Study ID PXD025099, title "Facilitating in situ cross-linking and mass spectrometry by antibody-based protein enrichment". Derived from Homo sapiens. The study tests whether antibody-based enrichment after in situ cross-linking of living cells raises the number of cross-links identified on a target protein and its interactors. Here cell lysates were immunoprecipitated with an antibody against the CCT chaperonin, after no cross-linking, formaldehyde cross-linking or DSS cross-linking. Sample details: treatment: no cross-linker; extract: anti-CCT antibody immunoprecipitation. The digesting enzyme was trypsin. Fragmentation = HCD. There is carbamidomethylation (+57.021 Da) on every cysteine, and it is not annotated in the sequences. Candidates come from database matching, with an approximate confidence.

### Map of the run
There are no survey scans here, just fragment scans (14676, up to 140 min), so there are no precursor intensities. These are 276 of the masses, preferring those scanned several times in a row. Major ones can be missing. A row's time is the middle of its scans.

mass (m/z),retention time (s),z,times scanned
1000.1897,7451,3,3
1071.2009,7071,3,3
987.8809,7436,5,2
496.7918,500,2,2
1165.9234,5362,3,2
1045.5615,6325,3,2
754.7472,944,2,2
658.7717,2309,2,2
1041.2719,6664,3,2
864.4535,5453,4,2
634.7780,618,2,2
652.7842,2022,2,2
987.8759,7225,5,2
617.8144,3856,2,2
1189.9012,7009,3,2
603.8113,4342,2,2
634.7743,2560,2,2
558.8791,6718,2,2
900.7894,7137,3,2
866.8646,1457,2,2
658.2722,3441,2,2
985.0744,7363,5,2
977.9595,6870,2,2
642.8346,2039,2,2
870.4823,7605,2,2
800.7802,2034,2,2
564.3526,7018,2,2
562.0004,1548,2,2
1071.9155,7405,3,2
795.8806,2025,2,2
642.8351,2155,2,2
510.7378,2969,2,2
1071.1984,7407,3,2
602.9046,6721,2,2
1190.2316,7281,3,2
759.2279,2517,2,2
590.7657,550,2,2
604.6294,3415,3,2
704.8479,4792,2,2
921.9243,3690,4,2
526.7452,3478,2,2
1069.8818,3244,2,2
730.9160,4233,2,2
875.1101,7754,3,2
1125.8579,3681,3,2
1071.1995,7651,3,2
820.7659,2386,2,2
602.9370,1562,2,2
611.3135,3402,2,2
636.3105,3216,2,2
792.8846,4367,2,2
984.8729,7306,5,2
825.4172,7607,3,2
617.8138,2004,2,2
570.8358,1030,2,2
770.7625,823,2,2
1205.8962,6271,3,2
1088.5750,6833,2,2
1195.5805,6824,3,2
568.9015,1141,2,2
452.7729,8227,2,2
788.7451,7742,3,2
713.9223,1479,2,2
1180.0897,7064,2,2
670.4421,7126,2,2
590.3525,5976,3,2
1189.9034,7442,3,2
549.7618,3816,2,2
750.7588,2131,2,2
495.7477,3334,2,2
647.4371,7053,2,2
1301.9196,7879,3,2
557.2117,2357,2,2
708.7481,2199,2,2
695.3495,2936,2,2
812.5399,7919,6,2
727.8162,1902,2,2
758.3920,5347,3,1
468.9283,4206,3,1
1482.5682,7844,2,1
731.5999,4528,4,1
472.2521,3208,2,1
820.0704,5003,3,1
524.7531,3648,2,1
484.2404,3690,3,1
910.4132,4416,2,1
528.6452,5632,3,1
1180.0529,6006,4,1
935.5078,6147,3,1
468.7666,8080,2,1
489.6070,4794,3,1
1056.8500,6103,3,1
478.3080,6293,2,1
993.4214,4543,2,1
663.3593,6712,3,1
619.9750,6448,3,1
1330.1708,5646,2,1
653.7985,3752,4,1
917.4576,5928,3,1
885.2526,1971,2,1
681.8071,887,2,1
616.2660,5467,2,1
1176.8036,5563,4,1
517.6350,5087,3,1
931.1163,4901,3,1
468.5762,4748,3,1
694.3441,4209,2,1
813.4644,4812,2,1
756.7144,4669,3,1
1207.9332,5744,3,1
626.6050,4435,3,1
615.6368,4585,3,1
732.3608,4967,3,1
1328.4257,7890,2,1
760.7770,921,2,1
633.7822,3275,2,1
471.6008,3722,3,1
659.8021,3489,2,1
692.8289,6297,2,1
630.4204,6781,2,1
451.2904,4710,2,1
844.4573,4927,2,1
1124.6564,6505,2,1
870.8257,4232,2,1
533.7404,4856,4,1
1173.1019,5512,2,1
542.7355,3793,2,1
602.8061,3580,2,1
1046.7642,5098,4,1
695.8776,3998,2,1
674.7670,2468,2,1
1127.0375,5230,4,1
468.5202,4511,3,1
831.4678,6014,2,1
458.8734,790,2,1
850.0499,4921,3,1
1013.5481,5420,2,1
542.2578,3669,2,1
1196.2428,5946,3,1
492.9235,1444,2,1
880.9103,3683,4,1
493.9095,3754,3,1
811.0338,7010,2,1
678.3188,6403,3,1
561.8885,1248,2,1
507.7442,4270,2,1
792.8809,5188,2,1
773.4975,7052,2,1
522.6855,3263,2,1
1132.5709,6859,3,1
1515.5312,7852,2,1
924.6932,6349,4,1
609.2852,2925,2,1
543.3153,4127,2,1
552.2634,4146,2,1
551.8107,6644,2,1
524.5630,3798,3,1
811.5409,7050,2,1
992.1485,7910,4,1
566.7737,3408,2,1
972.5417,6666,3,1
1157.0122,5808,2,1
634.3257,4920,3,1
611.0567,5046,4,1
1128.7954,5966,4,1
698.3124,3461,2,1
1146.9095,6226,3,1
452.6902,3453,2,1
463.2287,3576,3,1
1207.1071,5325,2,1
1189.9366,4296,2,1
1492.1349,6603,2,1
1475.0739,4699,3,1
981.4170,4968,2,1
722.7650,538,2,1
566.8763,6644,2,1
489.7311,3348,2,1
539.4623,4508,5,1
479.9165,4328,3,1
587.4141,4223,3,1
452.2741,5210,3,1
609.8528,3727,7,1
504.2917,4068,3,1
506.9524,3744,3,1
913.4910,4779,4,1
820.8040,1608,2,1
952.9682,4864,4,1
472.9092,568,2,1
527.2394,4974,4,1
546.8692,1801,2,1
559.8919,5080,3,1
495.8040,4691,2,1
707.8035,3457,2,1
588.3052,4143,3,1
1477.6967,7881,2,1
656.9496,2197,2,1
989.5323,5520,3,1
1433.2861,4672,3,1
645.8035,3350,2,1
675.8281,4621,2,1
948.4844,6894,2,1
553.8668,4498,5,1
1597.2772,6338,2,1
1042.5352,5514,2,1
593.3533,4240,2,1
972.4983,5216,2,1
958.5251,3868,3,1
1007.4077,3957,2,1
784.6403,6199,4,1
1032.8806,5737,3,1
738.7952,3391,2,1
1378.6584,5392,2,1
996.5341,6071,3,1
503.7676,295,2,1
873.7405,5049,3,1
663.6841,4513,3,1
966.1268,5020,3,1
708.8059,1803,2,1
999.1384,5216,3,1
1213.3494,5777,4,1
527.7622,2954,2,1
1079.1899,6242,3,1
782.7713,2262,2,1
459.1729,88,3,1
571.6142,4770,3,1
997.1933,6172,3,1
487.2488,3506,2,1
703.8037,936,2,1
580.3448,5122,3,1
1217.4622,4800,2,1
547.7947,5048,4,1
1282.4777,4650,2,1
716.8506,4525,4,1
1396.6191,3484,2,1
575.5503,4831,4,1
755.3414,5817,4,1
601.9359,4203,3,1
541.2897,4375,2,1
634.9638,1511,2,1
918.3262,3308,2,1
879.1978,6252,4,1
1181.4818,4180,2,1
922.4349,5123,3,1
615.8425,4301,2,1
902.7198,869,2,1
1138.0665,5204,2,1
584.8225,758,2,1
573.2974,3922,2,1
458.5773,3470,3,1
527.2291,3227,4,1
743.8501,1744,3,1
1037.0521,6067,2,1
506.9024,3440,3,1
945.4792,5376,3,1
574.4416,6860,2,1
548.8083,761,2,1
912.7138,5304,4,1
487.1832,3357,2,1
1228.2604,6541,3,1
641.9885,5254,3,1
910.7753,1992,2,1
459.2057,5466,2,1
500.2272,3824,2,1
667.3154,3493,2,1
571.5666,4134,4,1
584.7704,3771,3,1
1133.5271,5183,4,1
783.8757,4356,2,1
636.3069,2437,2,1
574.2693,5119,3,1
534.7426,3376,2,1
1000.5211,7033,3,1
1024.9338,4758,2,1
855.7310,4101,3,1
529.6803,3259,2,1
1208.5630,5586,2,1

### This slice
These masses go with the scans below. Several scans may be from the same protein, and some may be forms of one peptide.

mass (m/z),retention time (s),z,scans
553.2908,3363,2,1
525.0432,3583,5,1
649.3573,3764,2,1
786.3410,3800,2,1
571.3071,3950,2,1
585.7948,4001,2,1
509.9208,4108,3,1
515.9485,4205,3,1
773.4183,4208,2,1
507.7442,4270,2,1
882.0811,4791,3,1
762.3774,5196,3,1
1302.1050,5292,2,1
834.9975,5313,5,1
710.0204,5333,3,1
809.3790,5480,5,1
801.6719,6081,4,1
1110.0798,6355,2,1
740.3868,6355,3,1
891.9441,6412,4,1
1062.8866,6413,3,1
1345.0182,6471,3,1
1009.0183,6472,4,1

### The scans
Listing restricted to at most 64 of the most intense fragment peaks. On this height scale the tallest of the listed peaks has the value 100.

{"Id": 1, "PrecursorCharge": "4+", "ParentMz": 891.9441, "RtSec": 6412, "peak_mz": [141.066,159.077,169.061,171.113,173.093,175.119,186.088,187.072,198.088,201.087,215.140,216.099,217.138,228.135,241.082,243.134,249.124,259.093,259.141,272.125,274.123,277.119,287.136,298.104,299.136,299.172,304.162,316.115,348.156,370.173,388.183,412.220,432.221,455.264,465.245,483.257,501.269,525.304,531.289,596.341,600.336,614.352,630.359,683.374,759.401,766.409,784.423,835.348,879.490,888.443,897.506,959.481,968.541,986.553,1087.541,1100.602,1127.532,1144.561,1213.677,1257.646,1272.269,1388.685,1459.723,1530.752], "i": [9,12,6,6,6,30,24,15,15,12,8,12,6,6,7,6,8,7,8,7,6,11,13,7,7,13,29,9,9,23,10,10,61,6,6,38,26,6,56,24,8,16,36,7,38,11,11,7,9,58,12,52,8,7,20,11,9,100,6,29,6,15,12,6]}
ID: ASGATILSTLANLEGEETFEAAMLGQAEEVVQER 0.99
From: T-complex protein 1 subunit alpha (TCP1, P17987)
Peak annotations:
* 1144.561 = y(10)
* 432.221 = y(3)
* 888.443 = y(7)
* 531.289 = y(4)
* 959.481 = y(8)
* 483.257 = b(6)-H2O
* 759.401 = y(6)
* 630.359 = y(5)
* 175.119 = y(1)
* 1257.646 = y(11)
* 304.162 = y(2)
* 501.269 = b(6)
* 186.088 = internal AN
* 596.341 = b(7)-H2O
* 370.173 = b(5)-H2O
* 1087.541 = y(9)
* 614.352 = b(7)
* 187.072 = internal EG
* 1388.685 = y(12)
* 198.088 = b(3)-H2O
* 299.172 = internal LAN
* 287.136 = b(4)
* 201.087 = internal EA
* 1459.723 = y(13)
* 159.077 = b(2)
* 897.506 = b(10)-H2O
* 216.099 = b(3)
* 784.423 = b(9)-H2O
* 277.119 = internal FE
* 1100.602 = b(12)
* 388.183 = b(5)
* 316.115 = internal EGE
* 1127.532 = y(10)-NH3
* 348.156 = internal FEA
* 141.066 = b(2)-H2O
* 259.141 = a(4)
* 215.140 = internal TI
* 249.124 = internal TF
* 968.541 = b(11)-H2O
* 986.553 = b(11)
* 259.093 = internal EE
* 241.082 = internal EE-H2O
* 298.104 = internal EGE-H2O
* 272.125 = internal EAA
* 683.374 = b(8)-H2O
* 1530.752 = y(14)
* 243.134 = internal LE
* 274.123 = internal AAM
* 1213.677 = b(13)
* 228.135 = internal NL
* 169.061 = internal EG-H2O
* 173.093 = internal AT
* 171.113 = internal LG

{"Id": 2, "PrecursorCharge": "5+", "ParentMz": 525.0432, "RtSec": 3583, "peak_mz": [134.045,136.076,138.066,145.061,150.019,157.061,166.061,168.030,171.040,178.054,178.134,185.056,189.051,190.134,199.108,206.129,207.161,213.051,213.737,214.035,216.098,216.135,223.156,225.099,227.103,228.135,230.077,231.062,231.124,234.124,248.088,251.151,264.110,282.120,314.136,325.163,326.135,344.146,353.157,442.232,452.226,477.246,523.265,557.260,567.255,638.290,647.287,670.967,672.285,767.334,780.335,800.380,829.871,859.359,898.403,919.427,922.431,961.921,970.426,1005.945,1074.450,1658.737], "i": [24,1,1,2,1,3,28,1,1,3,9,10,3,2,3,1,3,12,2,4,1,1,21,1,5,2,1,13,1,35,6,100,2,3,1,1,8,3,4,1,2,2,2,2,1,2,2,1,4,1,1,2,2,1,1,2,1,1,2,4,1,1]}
ID: LHPESKDDKHGSYEDAVHSGALND 0.60
From: T-complex protein 1 subunit alpha (TCP1, P17987), if the peptide is right
Peak annotations:
* 251.151 = b(2)
* 134.045 = y(1)
* 223.156 = a(2)
* 231.062 = y(2)-NH3
* 248.088 = y(2)
* 227.103 = internal PE
* 672.285 = internal PESKDD
* 353.157 = internal HSGA
* 199.108 = internal PE-CO
* 344.146 = y(3)-NH3
* 282.120 = internal HGS
* 477.246 = b(4)
* 557.260 = internal PESKD
* 145.061 = internal GS
* 228.135 = internal LN
* 264.110 = internal HGS-H2O
* 314.136 = internal PES
* 136.076 = imm(Y)
* 225.099 = internal HS
* 216.135 = internal SK
* 442.232 = internal PESK
* 922.431 = b(8)
* 230.077 = y(2)-H2O
* 216.098 = internal SGA

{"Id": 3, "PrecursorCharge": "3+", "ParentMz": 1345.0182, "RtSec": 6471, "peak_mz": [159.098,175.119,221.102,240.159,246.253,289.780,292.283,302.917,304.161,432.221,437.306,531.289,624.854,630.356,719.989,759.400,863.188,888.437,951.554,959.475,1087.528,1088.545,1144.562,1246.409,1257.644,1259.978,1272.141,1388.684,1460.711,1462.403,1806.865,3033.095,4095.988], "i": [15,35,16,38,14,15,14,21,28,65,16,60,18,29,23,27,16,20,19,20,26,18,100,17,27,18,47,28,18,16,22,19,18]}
Relative to scan 1, this peptide measures about 468.29 Da heavier. The peaks in common include scan 1's y(5), y(6), y(7), y(8), y(9), y(10), y(11) and y(12).
ID: RIAKASGATILSTLANLEGEETFEAAMLGQAEEVVQER 0.90
From: T-complex protein 1 subunit alpha (TCP1, P17987)
Peak annotations:
* 1144.562 = y(10)
* 432.221 = y(3)
* 531.289 = y(4)
* 175.119 = y(1)
* 630.356 = y(5)
* 304.161 = y(2)
* 1388.684 = y(12)
* 1257.644 = y(11)
* 759.400 = y(6)
* 1087.528 = y(9)
* 1806.865 = y(16)
* 959.475 = y(8)
* 888.437 = y(7)

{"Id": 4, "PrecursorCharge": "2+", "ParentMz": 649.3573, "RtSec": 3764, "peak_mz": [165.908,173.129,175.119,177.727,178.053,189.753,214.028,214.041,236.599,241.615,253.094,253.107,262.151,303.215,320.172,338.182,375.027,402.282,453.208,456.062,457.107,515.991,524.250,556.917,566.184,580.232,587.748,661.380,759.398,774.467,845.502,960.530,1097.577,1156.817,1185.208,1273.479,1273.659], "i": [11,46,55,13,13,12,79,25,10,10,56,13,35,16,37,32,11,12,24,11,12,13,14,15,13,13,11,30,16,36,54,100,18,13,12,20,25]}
ID: SLHDALCVVKR 0.99
From: T-complex protein 1 subunit alpha (TCP1, P17987)
Peak annotations:
* 960.530 = y(8)
* 253.094 = internal HD
* 175.119 = y(1)
* 845.502 = y(7)
* 173.129 = a(2)
* 320.172 = b(3)-H2O
* 774.467 = y(6)
* 338.182 = b(3)
* 661.380 = y(5)
* 453.208 = b(4)
* 1097.577 = y(9)
* 303.215 = y(2)
* 524.250 = b(5)
* 402.282 = y(3)

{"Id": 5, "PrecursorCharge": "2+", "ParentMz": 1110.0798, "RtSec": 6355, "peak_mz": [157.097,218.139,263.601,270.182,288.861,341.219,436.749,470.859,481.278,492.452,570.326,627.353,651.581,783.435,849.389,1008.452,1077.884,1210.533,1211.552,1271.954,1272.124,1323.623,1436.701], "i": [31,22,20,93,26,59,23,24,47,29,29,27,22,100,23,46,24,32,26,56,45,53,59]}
ID: [+43.0058]-ILATGANVILTTGGIDDMCLK 0.40
From: T-complex protein 1 subunit alpha (TCP1, P17987), if the peptide is right
Peak annotations:
* 783.435 = b(8)
* 270.182 = b(2)
* 341.219 = b(3)
* 1436.701 = y(13)
* 1323.623 = y(12)
* 481.278 = b(5)-H2O
* 1008.452 = y(9)
* 1210.533 = y(11)
* 157.097 = b(1)
* 570.326 = b(6)

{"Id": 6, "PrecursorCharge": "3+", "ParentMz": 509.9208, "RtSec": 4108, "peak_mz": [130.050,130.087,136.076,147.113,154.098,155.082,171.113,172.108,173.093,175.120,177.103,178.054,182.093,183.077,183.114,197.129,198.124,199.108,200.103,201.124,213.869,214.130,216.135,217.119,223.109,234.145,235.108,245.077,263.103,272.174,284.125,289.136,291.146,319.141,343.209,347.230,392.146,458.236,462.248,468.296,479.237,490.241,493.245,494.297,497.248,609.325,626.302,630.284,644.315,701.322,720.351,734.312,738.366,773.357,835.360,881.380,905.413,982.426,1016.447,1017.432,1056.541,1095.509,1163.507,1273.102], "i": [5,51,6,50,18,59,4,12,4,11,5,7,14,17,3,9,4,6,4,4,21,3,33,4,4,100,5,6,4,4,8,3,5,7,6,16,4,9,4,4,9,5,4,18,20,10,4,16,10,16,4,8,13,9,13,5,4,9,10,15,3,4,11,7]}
ID: QATGRFEEDFISK 0.99
From: Sorting nexin-18 (SNX18, Q96RF0)
Peak annotations:
* 234.145 = y(2)
* 155.082 = internal AT-H2O
* 130.087 = y(1)-NH3
* 147.113 = y(1)
* 216.135 = y(2)-H2O
* 497.248 = b(5)-NH3
* 494.297 = y(4)
* 183.077 = b(2)-NH3
* 347.230 = y(3)
* 1017.432 = b(9)-NH3
* 182.093 = b(2)-H2O
* 738.366 = y(6)
* 172.108 = a(2)
* 1163.507 = b(10)-H2O
* 1016.447 = b(9)-H2O
* 609.325 = y(5)
* 644.315 = b(6)-NH3
* 773.357 = b(7)-NH3
* 284.125 = b(3)-NH3
* 245.077 = internal ED
* 235.108 = internal DF-CO
* 490.241 = internal GRFE
* 200.103 = b(2)
* 392.146 = internal EDF
* 720.351 = y(6)-H2O
* 217.119 = y(2)-NH3
* 462.248 = internal TGRF
* 263.103 = internal DF
* 173.093 = internal AT
* 201.124 = internal IS
* 214.130 = internal GR
* 183.114 = internal IS-H2O

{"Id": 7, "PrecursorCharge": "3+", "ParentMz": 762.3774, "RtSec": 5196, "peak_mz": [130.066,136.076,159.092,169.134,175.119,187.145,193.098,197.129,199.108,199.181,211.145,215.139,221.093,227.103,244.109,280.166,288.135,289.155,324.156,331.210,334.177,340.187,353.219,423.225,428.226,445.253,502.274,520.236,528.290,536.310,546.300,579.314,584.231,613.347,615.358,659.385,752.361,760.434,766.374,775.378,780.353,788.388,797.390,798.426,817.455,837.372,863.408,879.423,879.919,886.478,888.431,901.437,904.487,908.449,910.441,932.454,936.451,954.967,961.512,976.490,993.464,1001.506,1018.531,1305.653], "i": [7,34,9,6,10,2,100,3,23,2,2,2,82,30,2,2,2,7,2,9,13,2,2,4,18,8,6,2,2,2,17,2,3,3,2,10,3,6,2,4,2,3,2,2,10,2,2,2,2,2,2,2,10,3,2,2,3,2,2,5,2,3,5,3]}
ID: GYLPEPVTVTWNSGTLTNGVR with an aluminium ion in place of three protons (+23.958 Da) (unlocalised) 0.90
Peak annotations:
* 193.098 = a(2)
* 221.093 = b(2)
* 136.076 = imm(Y)
* 428.226 = y(4)-NH3
* 546.300 = y(5)
* 334.177 = b(3)
* 904.487 = y(9)
* 817.455 = y(8)
* 659.385 = y(6)
* 175.119 = y(1)
* 331.210 = y(3)
* 159.092 = imm(W)
* 445.253 = y(4)
* 169.134 = internal PV-CO
* 760.434 = y(7)
* 1018.531 = y(10)
* 1001.506 = y(10)-NH3
* 197.129 = internal PV
* 752.361 = a(7)
* 584.231 = b(5)
* 1305.653 = y(12)
* 187.145 = internal TL-CO
* 886.478 = y(9)-H2O
* 211.145 = internal LP
* 528.290 = y(5)-H2O
* 288.135 = internal TW
* 780.353 = b(7)
* 215.139 = internal TL

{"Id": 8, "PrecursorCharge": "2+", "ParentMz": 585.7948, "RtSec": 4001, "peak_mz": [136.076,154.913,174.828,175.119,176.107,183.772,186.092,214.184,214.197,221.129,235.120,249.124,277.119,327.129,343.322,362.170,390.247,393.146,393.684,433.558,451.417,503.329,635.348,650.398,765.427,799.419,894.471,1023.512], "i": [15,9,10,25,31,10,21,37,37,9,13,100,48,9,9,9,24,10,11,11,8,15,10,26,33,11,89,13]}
ID: FEEDFISKR 0.99
From: Sorting nexin-18 (SNX18, Q96RF0)
Peak annotations:
* 249.124 = a(2)
* 894.471 = y(7)
* 277.119 = b(2)
* 765.427 = y(6)
* 650.398 = y(5)
* 175.119 = y(1)
* 390.247 = y(3)
* 503.329 = y(4)
* 1023.512 = y(8)

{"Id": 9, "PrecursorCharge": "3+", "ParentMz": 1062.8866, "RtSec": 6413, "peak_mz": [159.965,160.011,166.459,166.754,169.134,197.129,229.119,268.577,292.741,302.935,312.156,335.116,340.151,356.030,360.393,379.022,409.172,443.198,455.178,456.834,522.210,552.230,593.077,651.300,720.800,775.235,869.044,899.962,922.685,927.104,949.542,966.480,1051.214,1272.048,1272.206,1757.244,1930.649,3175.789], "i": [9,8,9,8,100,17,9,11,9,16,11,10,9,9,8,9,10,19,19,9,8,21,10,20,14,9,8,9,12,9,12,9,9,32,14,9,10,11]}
ID: [-17.0265]-QDLDPVMDLLALYQGHLANFPDIIHVQK 0.60
From: Sorting nexin-18 (SNX18, Q96RF0), if the peptide is right
Peak annotations:
* 552.230 = b(5)
* 651.300 = b(6)
* 455.178 = b(4)
* 949.542 = y(8)
* 312.156 = a(3)
* 340.151 = b(3)

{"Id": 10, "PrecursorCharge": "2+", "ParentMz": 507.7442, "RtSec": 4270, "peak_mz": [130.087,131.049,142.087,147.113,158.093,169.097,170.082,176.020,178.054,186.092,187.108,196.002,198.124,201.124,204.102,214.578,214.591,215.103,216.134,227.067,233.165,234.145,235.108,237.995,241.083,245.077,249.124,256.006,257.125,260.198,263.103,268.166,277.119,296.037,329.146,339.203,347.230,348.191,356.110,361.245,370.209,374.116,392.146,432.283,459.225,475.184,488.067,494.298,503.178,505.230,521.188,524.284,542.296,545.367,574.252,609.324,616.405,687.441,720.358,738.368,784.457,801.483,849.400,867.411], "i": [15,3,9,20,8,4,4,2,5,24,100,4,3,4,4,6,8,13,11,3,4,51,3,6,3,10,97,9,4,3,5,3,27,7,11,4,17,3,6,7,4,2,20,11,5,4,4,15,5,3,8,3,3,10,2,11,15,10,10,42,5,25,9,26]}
Against scan 8, this peptide measures about 156.10 Da lighter. The peaks in common include scan 8's b(2). Moved by the same mass: scan 8's y(3) to 234.145 (y(2) here), y(4) to 347.230 (y(3) here), y(5) to 494.298 (y(4) here), y(6) to 609.324 (y(5) here), y(7) to 738.368 (y(6) here).
ID: FEEDFISK 0.99
From: Sorting nexin-18 (SNX18, Q96RF0)
Peak annotations:
* 249.124 = a(2)
* 234.145 = y(2)
* 738.368 = y(6)
* 277.119 = b(2)
* 867.411 = y(7)
* 392.146 = internal EDF
* 147.113 = y(1)
* 347.230 = y(3)
* 130.087 = y(1)-NH3
* 494.298 = y(4)
* 216.134 = y(2)-H2O
* 609.324 = y(5)
* 245.077 = internal ED
* 720.358 = y(6)-H2O
* 849.400 = y(7)-H2O
* 521.188 = b(4)
* 263.103 = internal DF
* 503.178 = b(4)-H2O
* 201.124 = internal IS
* 348.191 = internal FIS
* 227.067 = internal ED-H2O
* 505.230 = internal EDFI
* 235.108 = internal DF-CO

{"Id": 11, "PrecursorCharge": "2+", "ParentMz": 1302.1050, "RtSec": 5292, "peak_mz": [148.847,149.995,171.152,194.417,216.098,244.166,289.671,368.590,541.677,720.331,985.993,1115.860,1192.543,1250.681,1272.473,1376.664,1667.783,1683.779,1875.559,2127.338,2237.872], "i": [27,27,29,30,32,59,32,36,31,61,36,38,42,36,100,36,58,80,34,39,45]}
ID: SQMESMLISGYALNCVVGSQGM[+15.9949]PK 0.90
From: T-complex protein 1 subunit alpha (TCP1, P17987)
Peak annotations:
* 1683.779 = y(16)
* 720.331 = y(7)
* 244.166 = y(2)
* 1192.543 = y(11)
* 1376.664 = y(13)
* 216.098 = b(2)

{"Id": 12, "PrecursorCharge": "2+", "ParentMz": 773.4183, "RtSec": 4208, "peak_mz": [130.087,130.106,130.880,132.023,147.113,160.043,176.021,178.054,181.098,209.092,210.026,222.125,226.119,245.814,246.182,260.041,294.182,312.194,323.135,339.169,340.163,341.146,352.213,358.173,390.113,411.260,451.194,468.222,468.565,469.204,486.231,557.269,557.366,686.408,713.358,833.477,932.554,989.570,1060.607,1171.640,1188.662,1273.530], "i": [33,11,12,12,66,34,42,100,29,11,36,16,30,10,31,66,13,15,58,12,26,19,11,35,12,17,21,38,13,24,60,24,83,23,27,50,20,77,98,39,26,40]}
ID: DNKQAGVFEPTIVK 0.99
From: T-complex protein 1 subunit alpha (TCP1, P17987)
Peak annotations:
* 1060.607 = y(10)
* 557.366 = y(5)
* 989.570 = y(9)
* 147.113 = y(1)
* 486.231 = b(4)
* 833.477 = y(7)
* 1171.640 = y(11)-NH3
* 468.222 = b(4)-H2O
* 358.173 = b(3)
* 130.087 = y(1)-NH3
* 246.182 = y(2)
* 713.358 = b(7)
* 1188.662 = y(11)
* 340.163 = b(3)-H2O
* 469.204 = b(4)-NH3
* 557.269 = b(5)
* 686.408 = y(6)
* 932.554 = y(8)
* 341.146 = b(3)-NH3
* 411.260 = internal PTIV
* 312.194 = internal PTI
* 294.182 = internal PTI-H2O

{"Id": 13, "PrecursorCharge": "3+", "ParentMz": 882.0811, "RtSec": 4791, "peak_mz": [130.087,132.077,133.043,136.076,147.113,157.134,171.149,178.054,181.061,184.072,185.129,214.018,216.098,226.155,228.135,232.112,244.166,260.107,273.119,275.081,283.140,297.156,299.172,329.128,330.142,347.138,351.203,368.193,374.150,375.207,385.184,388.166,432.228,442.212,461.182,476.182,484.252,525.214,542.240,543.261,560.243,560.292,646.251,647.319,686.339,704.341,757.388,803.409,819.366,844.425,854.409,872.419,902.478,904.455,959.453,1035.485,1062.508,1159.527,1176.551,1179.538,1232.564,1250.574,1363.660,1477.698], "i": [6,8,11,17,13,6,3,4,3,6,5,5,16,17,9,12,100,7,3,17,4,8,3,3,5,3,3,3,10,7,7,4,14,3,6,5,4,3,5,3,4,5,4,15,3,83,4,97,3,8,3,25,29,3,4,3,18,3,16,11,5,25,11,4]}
ID: no reliable match

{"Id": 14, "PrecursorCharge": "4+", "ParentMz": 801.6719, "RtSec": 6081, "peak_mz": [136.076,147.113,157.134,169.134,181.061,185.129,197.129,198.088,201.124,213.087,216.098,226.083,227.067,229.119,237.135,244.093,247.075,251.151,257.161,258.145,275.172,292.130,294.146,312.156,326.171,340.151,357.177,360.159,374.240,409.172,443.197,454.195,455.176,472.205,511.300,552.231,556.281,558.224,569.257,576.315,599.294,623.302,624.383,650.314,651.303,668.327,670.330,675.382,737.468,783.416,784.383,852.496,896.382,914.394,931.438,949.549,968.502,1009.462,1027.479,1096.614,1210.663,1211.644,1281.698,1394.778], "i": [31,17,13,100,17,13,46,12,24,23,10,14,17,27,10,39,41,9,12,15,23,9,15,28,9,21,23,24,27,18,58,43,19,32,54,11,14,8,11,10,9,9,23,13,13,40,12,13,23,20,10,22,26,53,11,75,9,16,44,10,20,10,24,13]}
ID: QDLDPVMDLLALYQGHLANFPDIIHVQK 0.99
From: Sorting nexin-18 (SNX18, Q96RF0)
Peak annotations:
* 169.134 = internal PV-CO
* 949.549 = y(8)
* 443.197 = internal DPVM
* 511.300 = y(4)
* 914.394 = b(8)
* 197.129 = internal PV
* 1027.479 = b(9)
* 454.195 = b(4)-H2O
* 247.075 = internal MD
* 668.327 = b(6)
* 244.093 = b(2)
* 472.205 = b(4)
* 136.076 = imm(Y)
* 312.156 = internal DPV
* 374.240 = y(3)
* 229.119 = internal DL
* 896.382 = b(8)-H2O
* 360.159 = internal MDL
* 1281.698 = y(11)
* 201.124 = internal DL-CO
* 357.177 = b(3)
* 624.383 = y(5)
* 213.087 = internal DP
* 737.468 = y(6)
* 275.172 = y(2)
* 852.496 = y(7)
* 340.151 = b(3)-NH3
* 1210.663 = y(10)
* 455.176 = b(4)-NH3
* 147.113 = y(1)
* 227.067 = b(2)-NH3
* 1009.462 = b(9)-H2O
* 258.145 = y(2)-NH3
* 226.083 = b(2)-H2O
* 556.281 = internal PVMDL
* 185.129 = internal LA
* 650.314 = b(6)-H2O
* 1394.778 = y(12)
* 675.382 = internal PDIIHV
* 651.303 = b(6)-NH3
* 157.134 = internal LA-CO
* 257.161 = y(2)-H2O
* 569.257 = b(5)
* 552.231 = b(5)-NH3
* 1096.614 = y(9)
* 237.135 = internal HV
* 216.098 = a(2)
* 576.315 = internal PDIIH
* 251.151 = internal HL
* 292.130 = internal YQ
* 326.171 = internal LDP

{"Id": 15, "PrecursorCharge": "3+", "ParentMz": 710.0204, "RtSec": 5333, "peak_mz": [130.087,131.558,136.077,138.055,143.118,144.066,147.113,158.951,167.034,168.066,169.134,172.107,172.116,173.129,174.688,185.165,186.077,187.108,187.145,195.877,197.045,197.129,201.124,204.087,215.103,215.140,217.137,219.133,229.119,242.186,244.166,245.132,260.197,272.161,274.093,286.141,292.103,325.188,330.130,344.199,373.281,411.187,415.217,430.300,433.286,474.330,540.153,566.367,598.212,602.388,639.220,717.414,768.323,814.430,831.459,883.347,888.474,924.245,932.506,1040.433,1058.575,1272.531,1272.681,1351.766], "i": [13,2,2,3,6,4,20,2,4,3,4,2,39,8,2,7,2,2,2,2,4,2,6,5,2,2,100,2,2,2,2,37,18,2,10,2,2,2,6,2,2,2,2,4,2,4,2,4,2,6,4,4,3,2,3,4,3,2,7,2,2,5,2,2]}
ID: MLVDDIGDVTITNDGATILK with an aluminium ion in place of three protons (+23.958 Da); the site is not settled 0.90
From: T-complex protein 1 subunit alpha (TCP1, P17987)
Peak annotations:
* 217.137 = a(2)
* 245.132 = b(2)
* 147.113 = y(1)
* 260.197 = y(2)
* 130.087 = y(1)-NH3
* 173.129 = internal VT-CO
* 932.506 = y(9)
* 201.124 = internal VT
* 602.388 = y(6)
* 474.330 = y(4)
* 717.414 = y(7)
* 883.347 = b(8)
* 831.459 = y(8)
* 768.323 = b(7)
* 373.281 = y(3)
* 215.103 = internal DV
* 598.212 = b(5)
* 187.108 = internal DV-CO
* 242.186 = y(2)-H2O
* 286.141 = internal DIG
* 814.430 = y(8)-NH3
* 197.129 = internal TI-H2O
* 187.145 = y(3)++
* 344.199 = b(3)
* 229.119 = internal DI
* 215.140 = internal TI

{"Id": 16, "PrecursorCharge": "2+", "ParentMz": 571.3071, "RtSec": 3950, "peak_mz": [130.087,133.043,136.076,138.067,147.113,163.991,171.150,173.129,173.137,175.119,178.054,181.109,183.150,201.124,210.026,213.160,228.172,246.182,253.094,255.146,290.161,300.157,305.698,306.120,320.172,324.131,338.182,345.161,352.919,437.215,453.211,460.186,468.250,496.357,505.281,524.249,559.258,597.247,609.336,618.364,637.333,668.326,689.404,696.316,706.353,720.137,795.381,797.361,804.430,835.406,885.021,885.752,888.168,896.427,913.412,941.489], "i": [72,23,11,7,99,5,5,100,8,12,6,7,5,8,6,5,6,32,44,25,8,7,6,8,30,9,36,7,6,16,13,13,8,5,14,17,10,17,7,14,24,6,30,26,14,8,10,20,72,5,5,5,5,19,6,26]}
Relative to scan 4, the neutral mass is about 156.10 Da lighter. The peaks in common include scan 4's b(3), b(4) and b(5). Shifted by that mass: scan 4's y(2) to 147.113 (y(1) here), y(3) to 246.182 (y(2) here), y(5) to 505.281 (y(4) here), y(6) to 618.364 (y(5) here), y(7) to 689.404 (y(6) here).
ID: SLHDALCVVK 0.99
From: T-complex protein 1 subunit alpha (TCP1, P17987)
Peak annotations:
* 173.129 = a(2)
* 147.113 = y(1)
* 130.087 = y(1)-NH3
* 804.430 = y(7)
* 253.094 = internal HD
* 338.182 = b(3)
* 246.182 = y(2)
* 689.404 = y(6)
* 320.172 = b(3)-H2O
* 941.489 = y(8)
* 637.333 = b(6)
* 133.043 = imm(C(cam))
* 797.361 = b(7)
* 896.427 = b(8)
* 524.249 = b(5)
* 437.215 = internal LHDA
* 505.281 = y(4)
* 618.364 = y(5)
* 460.186 = internal DALC
* 453.211 = b(4)
* 324.131 = internal HDA
* 201.124 = b(2)
* 609.336 = a(6)
* 300.157 = internal DAL
* 345.161 = internal ALC
* 228.172 = y(2)-H2O

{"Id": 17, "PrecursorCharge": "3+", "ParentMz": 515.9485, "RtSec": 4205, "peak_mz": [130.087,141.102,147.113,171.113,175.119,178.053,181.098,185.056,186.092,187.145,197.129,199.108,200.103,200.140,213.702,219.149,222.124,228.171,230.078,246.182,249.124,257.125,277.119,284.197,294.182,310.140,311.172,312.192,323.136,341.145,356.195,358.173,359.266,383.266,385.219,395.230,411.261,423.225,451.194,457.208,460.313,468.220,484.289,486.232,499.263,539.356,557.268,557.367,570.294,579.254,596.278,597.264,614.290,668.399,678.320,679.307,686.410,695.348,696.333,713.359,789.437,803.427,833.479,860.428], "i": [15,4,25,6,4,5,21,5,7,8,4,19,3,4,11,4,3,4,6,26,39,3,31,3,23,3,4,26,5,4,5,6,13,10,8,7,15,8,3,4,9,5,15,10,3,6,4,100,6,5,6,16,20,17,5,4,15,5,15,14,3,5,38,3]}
Same neutral mass as scan 12, at another charge and at about the same time. Shared peaks include that scan's b(4), b(5), b(7), y(1), y(2), y(5), y(6) and y(7).
ID: DNKQAGVFEPTIVK 0.99
From: T-complex protein 1 subunit alpha (TCP1, P17987)
Peak annotations:
* 557.367 = y(5)
* 249.124 = internal FE-CO
* 833.479 = y(7)
* 277.119 = internal FE
* 312.192 = internal PTI
* 246.182 = y(2)
* 147.113 = y(1)
* 294.182 = internal PTI-H2O
* 181.098 = internal PT-H2O
* 614.290 = b(6)
* 199.108 = internal PT
* 668.399 = y(6)-H2O
* 597.264 = b(6)-NH3
* 130.087 = y(1)-NH3
* 686.410 = y(6)
* 411.261 = internal PTIV
* 696.333 = b(7)-NH3
* 713.359 = b(7)
* 359.266 = y(3)
* 486.232 = b(4)
* 460.313 = y(4)
* 385.219 = internal KQAG
* 539.356 = y(5)-H2O
* 171.113 = internal PT-CO
* 596.278 = b(6)-H2O
* 358.173 = b(3)
* 230.078 = b(2)
* 356.195 = internal QAGV
* 468.220 = b(4)-H2O
* 695.348 = b(7)-H2O
* 557.268 = b(5)
* 341.145 = b(3)-NH3
* 228.171 = y(2)-H2O
* 257.125 = internal QAG
* 860.428 = b(8)
* 200.103 = internal QA

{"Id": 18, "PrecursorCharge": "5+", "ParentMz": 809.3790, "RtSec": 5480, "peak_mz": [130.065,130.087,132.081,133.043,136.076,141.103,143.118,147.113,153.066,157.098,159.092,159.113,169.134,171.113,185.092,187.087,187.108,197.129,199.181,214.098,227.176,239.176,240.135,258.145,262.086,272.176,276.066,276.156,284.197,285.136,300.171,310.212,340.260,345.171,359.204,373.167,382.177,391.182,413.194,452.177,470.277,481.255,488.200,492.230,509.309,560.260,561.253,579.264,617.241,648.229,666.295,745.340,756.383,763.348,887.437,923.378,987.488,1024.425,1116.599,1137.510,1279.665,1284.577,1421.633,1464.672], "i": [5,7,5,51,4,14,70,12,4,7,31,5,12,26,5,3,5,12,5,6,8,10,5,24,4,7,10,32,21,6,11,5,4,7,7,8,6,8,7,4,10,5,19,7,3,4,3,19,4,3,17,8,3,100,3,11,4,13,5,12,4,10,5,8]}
ID: GLIWWMNHMASHPVLAQCDVFQHFLTCPSSTDEK 0.99
From: Sorting nexin-18 (SNX18, Q96RF0)
Peak annotations:
* 763.348 = y(7)
* 143.118 = a(2)
* 133.043 = imm(C(cam))
* 276.156 = y(2)
* 159.092 = imm(W)
* 171.113 = b(2)
* 258.145 = y(2)-H2O
* 284.197 = b(3)
* 579.264 = y(5)
* 488.200 = internal PSSTD
* 666.295 = y(6)
* 1024.425 = y(9)
* 169.134 = internal PV-CO
* 147.113 = y(1)
* 1137.510 = y(10)
* 197.129 = internal PV
* 300.171 = internal IW
* 923.378 = y(8)
* 470.277 = b(4)
* 1284.577 = y(11)
* 276.066 = internal CD
* 373.167 = internal WW
* 227.176 = internal LI
* 745.340 = y(7)-H2O
* 391.182 = y(3)
* 1464.672 = b(12)
* 492.230 = y(4)
* 157.098 = internal PS-CO
* 272.176 = internal IW-CO
* 130.087 = y(1)-NH3
* 345.171 = internal WW-CO
* 413.194 = internal FQH
* 285.136 = internal HF
* 382.177 = y(7)++
* 310.212 = internal PVL
* 1421.633 = y(12)
* 199.181 = internal LI-CO
* 185.092 = internal PS
* 617.241 = internal PSSTDE
* 262.086 = internal TC
* 560.260 = internal FQHF
* 509.309 = internal PVLAQ
* 887.437 = b(15)++
* 561.253 = y(5)-H2O

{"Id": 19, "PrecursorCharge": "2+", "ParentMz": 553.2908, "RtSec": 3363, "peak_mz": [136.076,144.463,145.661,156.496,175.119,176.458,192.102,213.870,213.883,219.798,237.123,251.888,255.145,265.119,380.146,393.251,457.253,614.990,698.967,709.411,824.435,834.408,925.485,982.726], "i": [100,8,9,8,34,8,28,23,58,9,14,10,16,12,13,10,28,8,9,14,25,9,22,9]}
ID: YTDIRGQPR 0.99
From: T-complex protein 1 subunit alpha (TCP1, P17987)
Peak annotations:
* 136.076 = imm(Y)
* 175.119 = y(1)
* 457.253 = y(4)
* 824.435 = y(7)-NH3
* 925.485 = y(8)-NH3
* 255.145 = y(2)-NH3
* 237.123 = a(2)
* 709.411 = y(6)-NH3
* 380.146 = b(3)
* 265.119 = b(2)
* 834.408 = b(7)

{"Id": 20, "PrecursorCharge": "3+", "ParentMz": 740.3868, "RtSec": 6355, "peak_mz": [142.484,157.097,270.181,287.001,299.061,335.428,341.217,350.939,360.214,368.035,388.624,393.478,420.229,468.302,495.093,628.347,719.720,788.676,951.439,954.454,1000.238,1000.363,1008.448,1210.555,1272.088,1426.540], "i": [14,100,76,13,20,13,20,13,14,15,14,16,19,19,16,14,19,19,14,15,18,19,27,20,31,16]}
ID: [+43.0058]-ILATGANVILTTGGIDDMCLK 0.40
From: T-complex protein 1 subunit alpha (TCP1, P17987), if the peptide is right
Peak annotations:
* 157.097 = b(1)
* 270.181 = b(2)
* 1008.448 = y(9)
* 1210.555 = y(11)
* 341.217 = b(3)
* 420.229 = y(3)
* 951.439 = y(8)

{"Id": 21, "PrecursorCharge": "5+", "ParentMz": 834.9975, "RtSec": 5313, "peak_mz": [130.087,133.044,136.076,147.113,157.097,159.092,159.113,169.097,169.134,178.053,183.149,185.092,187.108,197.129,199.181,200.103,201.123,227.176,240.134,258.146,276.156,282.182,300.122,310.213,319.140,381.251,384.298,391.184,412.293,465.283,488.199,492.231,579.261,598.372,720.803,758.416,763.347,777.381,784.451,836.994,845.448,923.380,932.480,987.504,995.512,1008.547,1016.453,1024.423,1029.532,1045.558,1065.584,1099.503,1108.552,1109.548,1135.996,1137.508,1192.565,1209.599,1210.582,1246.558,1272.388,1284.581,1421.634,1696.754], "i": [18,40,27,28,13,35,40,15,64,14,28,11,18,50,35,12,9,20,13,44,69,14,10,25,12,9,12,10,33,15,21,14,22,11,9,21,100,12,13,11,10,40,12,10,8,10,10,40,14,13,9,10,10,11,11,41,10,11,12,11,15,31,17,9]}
Compared with scan 18, the neutral mass is about 128.09 Da heavier. Recurring here: that scan's y(4), y(5), y(7), y(8), y(9), y(10), y(11) and y(12). Shifted by that mass: that scan's b(3) to 412.293 (b(4) here), b(4) to 598.372 (b(5) here).
ID: KGLIWWMNHMASHPVLAQCDVFQHFLTCPSSTDEK 0.90
From: Sorting nexin-18 (SNX18, Q96RF0)
Peak annotations:
* 763.347 = y(7)
* 276.156 = y(2)
* 169.134 = internal PV-CO
* 197.129 = internal PV
* 258.146 = y(2)-H2O
* 1137.508 = y(10)
* 1024.423 = y(9)
* 923.380 = y(8)
* 133.044 = imm(C(cam))
* 159.092 = imm(W)
* 199.181 = internal LI-CO
* 412.293 = b(4)
* 1284.581 = y(11)
* 147.113 = y(1)
* 310.213 = internal PVL
* 579.261 = y(5)
* 488.199 = internal PSSTD
* 227.176 = internal LI
* 130.087 = y(1)-NH3
* 1421.634 = y(12)
* 169.097 = b(2)-NH3
* 282.182 = b(3)-NH3
* 1029.532 = b(8)
* 492.231 = y(4)
* 157.097 = internal PS-CO
* 784.451 = b(6)
* 384.298 = a(4)
* 200.103 = internal AQ
* 598.372 = b(5)
* 185.092 = internal PS
* 391.184 = y(3)
* 1696.754 = y(14)
* 381.251 = internal PVLA

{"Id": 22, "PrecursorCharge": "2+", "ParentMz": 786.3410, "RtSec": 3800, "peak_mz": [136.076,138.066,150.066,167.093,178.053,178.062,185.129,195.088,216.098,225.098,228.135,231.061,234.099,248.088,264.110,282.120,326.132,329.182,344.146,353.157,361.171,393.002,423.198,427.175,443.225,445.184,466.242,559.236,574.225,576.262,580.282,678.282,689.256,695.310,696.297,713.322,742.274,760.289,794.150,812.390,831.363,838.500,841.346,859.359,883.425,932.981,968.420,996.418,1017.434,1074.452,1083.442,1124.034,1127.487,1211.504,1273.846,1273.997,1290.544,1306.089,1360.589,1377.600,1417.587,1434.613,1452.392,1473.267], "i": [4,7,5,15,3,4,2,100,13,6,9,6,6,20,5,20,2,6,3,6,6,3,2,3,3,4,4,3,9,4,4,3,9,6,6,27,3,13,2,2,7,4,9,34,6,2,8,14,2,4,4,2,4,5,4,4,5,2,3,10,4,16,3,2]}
ID: HGSYEDAVHSGALND 0.99
From: T-complex protein 1 subunit alpha (TCP1, P17987)
Peak annotations:
* 195.088 = b(2)
* 859.359 = b(8)
* 713.322 = y(7)
* 248.088 = y(2)
* 282.120 = b(3)
* 1434.613 = y(14)
* 167.093 = a(2)
* 996.418 = b(9)
* 216.098 = internal SGA
* 760.289 = b(7)
* 1377.600 = y(13)
* 689.256 = b(6)
* 841.346 = b(8)-H2O
* 228.135 = internal LN
* 574.225 = b(5)
* 968.420 = a(9)
* 831.363 = a(8)
* 361.171 = y(3)
* 225.098 = internal HS
* 353.157 = internal HSGA
* 696.297 = y(7)-NH3
* 329.182 = internal SGAL
* 695.310 = y(7)-H2O
* 883.425 = y(9)
* 231.061 = y(2)-NH3
* 264.110 = b(3)-H2O
* 1211.504 = b(12)
* 1290.544 = y(12)
* 1083.442 = b(10)
* 136.076 = imm(Y)
* 445.184 = b(4)
* 1417.587 = y(14)-NH3
* 1127.487 = y(11)
* 576.262 = y(6)
* 742.274 = b(7)-H2O
* 344.146 = y(3)-NH3
* 559.236 = y(6)-NH3
* 427.175 = b(4)-H2O
* 185.129 = internal AL
* 812.390 = y(8)
* 423.198 = internal DAVH

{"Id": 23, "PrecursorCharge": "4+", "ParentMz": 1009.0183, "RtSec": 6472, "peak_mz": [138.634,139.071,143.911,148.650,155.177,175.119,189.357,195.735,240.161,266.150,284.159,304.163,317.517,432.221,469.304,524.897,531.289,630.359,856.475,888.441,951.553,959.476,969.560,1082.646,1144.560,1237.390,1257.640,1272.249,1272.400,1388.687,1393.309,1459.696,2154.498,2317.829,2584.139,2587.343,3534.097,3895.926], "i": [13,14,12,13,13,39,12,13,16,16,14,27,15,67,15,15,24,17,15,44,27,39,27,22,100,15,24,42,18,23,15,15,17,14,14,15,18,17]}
Same neutral mass as scan 3, at another charge and at about the same time. Shared peaks include scan 3's y(3), y(4), y(5), y(7), y(8), y(10), y(11) and y(12).
ID: RIAKASGATILSTLANLEGEETFEAAMLGQAEEVVQER 0.90
From: T-complex protein 1 subunit alpha (TCP1, P17987)
Peak annotations:
* 1144.560 = y(10)
* 432.221 = y(3)
* 888.441 = y(7)
* 959.476 = y(8)
* 175.119 = y(1)
* 304.163 = y(2)
* 531.289 = y(4)
* 1257.640 = y(11)
* 1388.687 = y(12)
* 630.359 = y(5)
* 266.150 = y(4)++

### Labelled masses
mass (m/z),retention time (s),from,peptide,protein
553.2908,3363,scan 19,YTDIRGQPR,TCP1
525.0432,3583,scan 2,LHPESKDDKHGSYEDAVHSGALND (uncertain),"TCP1, if the peptide is right"
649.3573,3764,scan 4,SLHDALCVVKR,TCP1
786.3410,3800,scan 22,HGSYEDAVHSGALND,TCP1
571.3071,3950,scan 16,SLHDALCVVK,TCP1
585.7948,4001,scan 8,FEEDFISKR,SNX18
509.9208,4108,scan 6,QATGRFEEDFISK,SNX18
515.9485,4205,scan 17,DNKQAGVFEPTIVK,TCP1
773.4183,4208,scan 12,DNKQAGVFEPTIVK,TCP1
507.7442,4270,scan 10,FEEDFISK,SNX18
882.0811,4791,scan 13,unknown,-
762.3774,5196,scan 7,GYLPEPVTVTWNSGTLTNGVR with an aluminium ion in place of three protons (+23.958 Da) (unlocalised),-
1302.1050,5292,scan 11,SQMESMLISGYALNCVVGSQGM[+15.9949]PK,TCP1
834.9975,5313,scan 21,KGLIWWMNHMASHPVLAQCDVFQHFLTCPSSTDEK,SNX18
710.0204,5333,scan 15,"MLVDDIGDVTITNDGATILK, carrying an aluminium ion in place of three protons (+23.958 Da) at an undetermined site",TCP1
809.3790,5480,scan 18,GLIWWMNHMASHPVLAQCDVFQHFLTCPSSTDEK,SNX18
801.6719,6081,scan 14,QDLDPVMDLLALYQGHLANFPDIIHVQK,SNX18
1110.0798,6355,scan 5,[+43.0058]-ILATGANVILTTGGIDDMCLK (only a guess),"TCP1, if the peptide is right"
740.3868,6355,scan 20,[+43.0058]-ILATGANVILTTGGIDDMCLK (only a guess),"TCP1, if the peptide is right"
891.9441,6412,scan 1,ASGATILSTLANLEGEETFEAAMLGQAEEVVQER,TCP1
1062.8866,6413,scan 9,[-17.0265]-QDLDPVMDLLALYQGHLANFPDIIHVQK (uncertain),"SNX18, if the peptide is right"
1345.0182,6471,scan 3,RIAKASGATILSTLANLEGEETFEAAMLGQAEEVVQER,TCP1
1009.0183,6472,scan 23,RIAKASGATILSTLANLEGEETFEAAMLGQAEEVVQER,TCP1

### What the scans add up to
- Scans 1, 3, 4, 11, 12, 15, 16, 17, 19, 22 and 23: 9 peptides of T-complex protein 1 subunit alpha (TCP1, P17987). These scans cover residues 44-63, 181-189, 204-227, 318-355, 391-401, 497-510 and 542-556 of its 556 residues. Scans 2, 5 and 20 may belong here too.
- Scans 6, 8, 10, 14, 18 and 21: 6 peptides of Sorting nexin-18 (SNX18, Q96RF0). These scans cover residues 339-352, 354-388 and 513-540 of its 628 residues. Scan 9 may belong here too.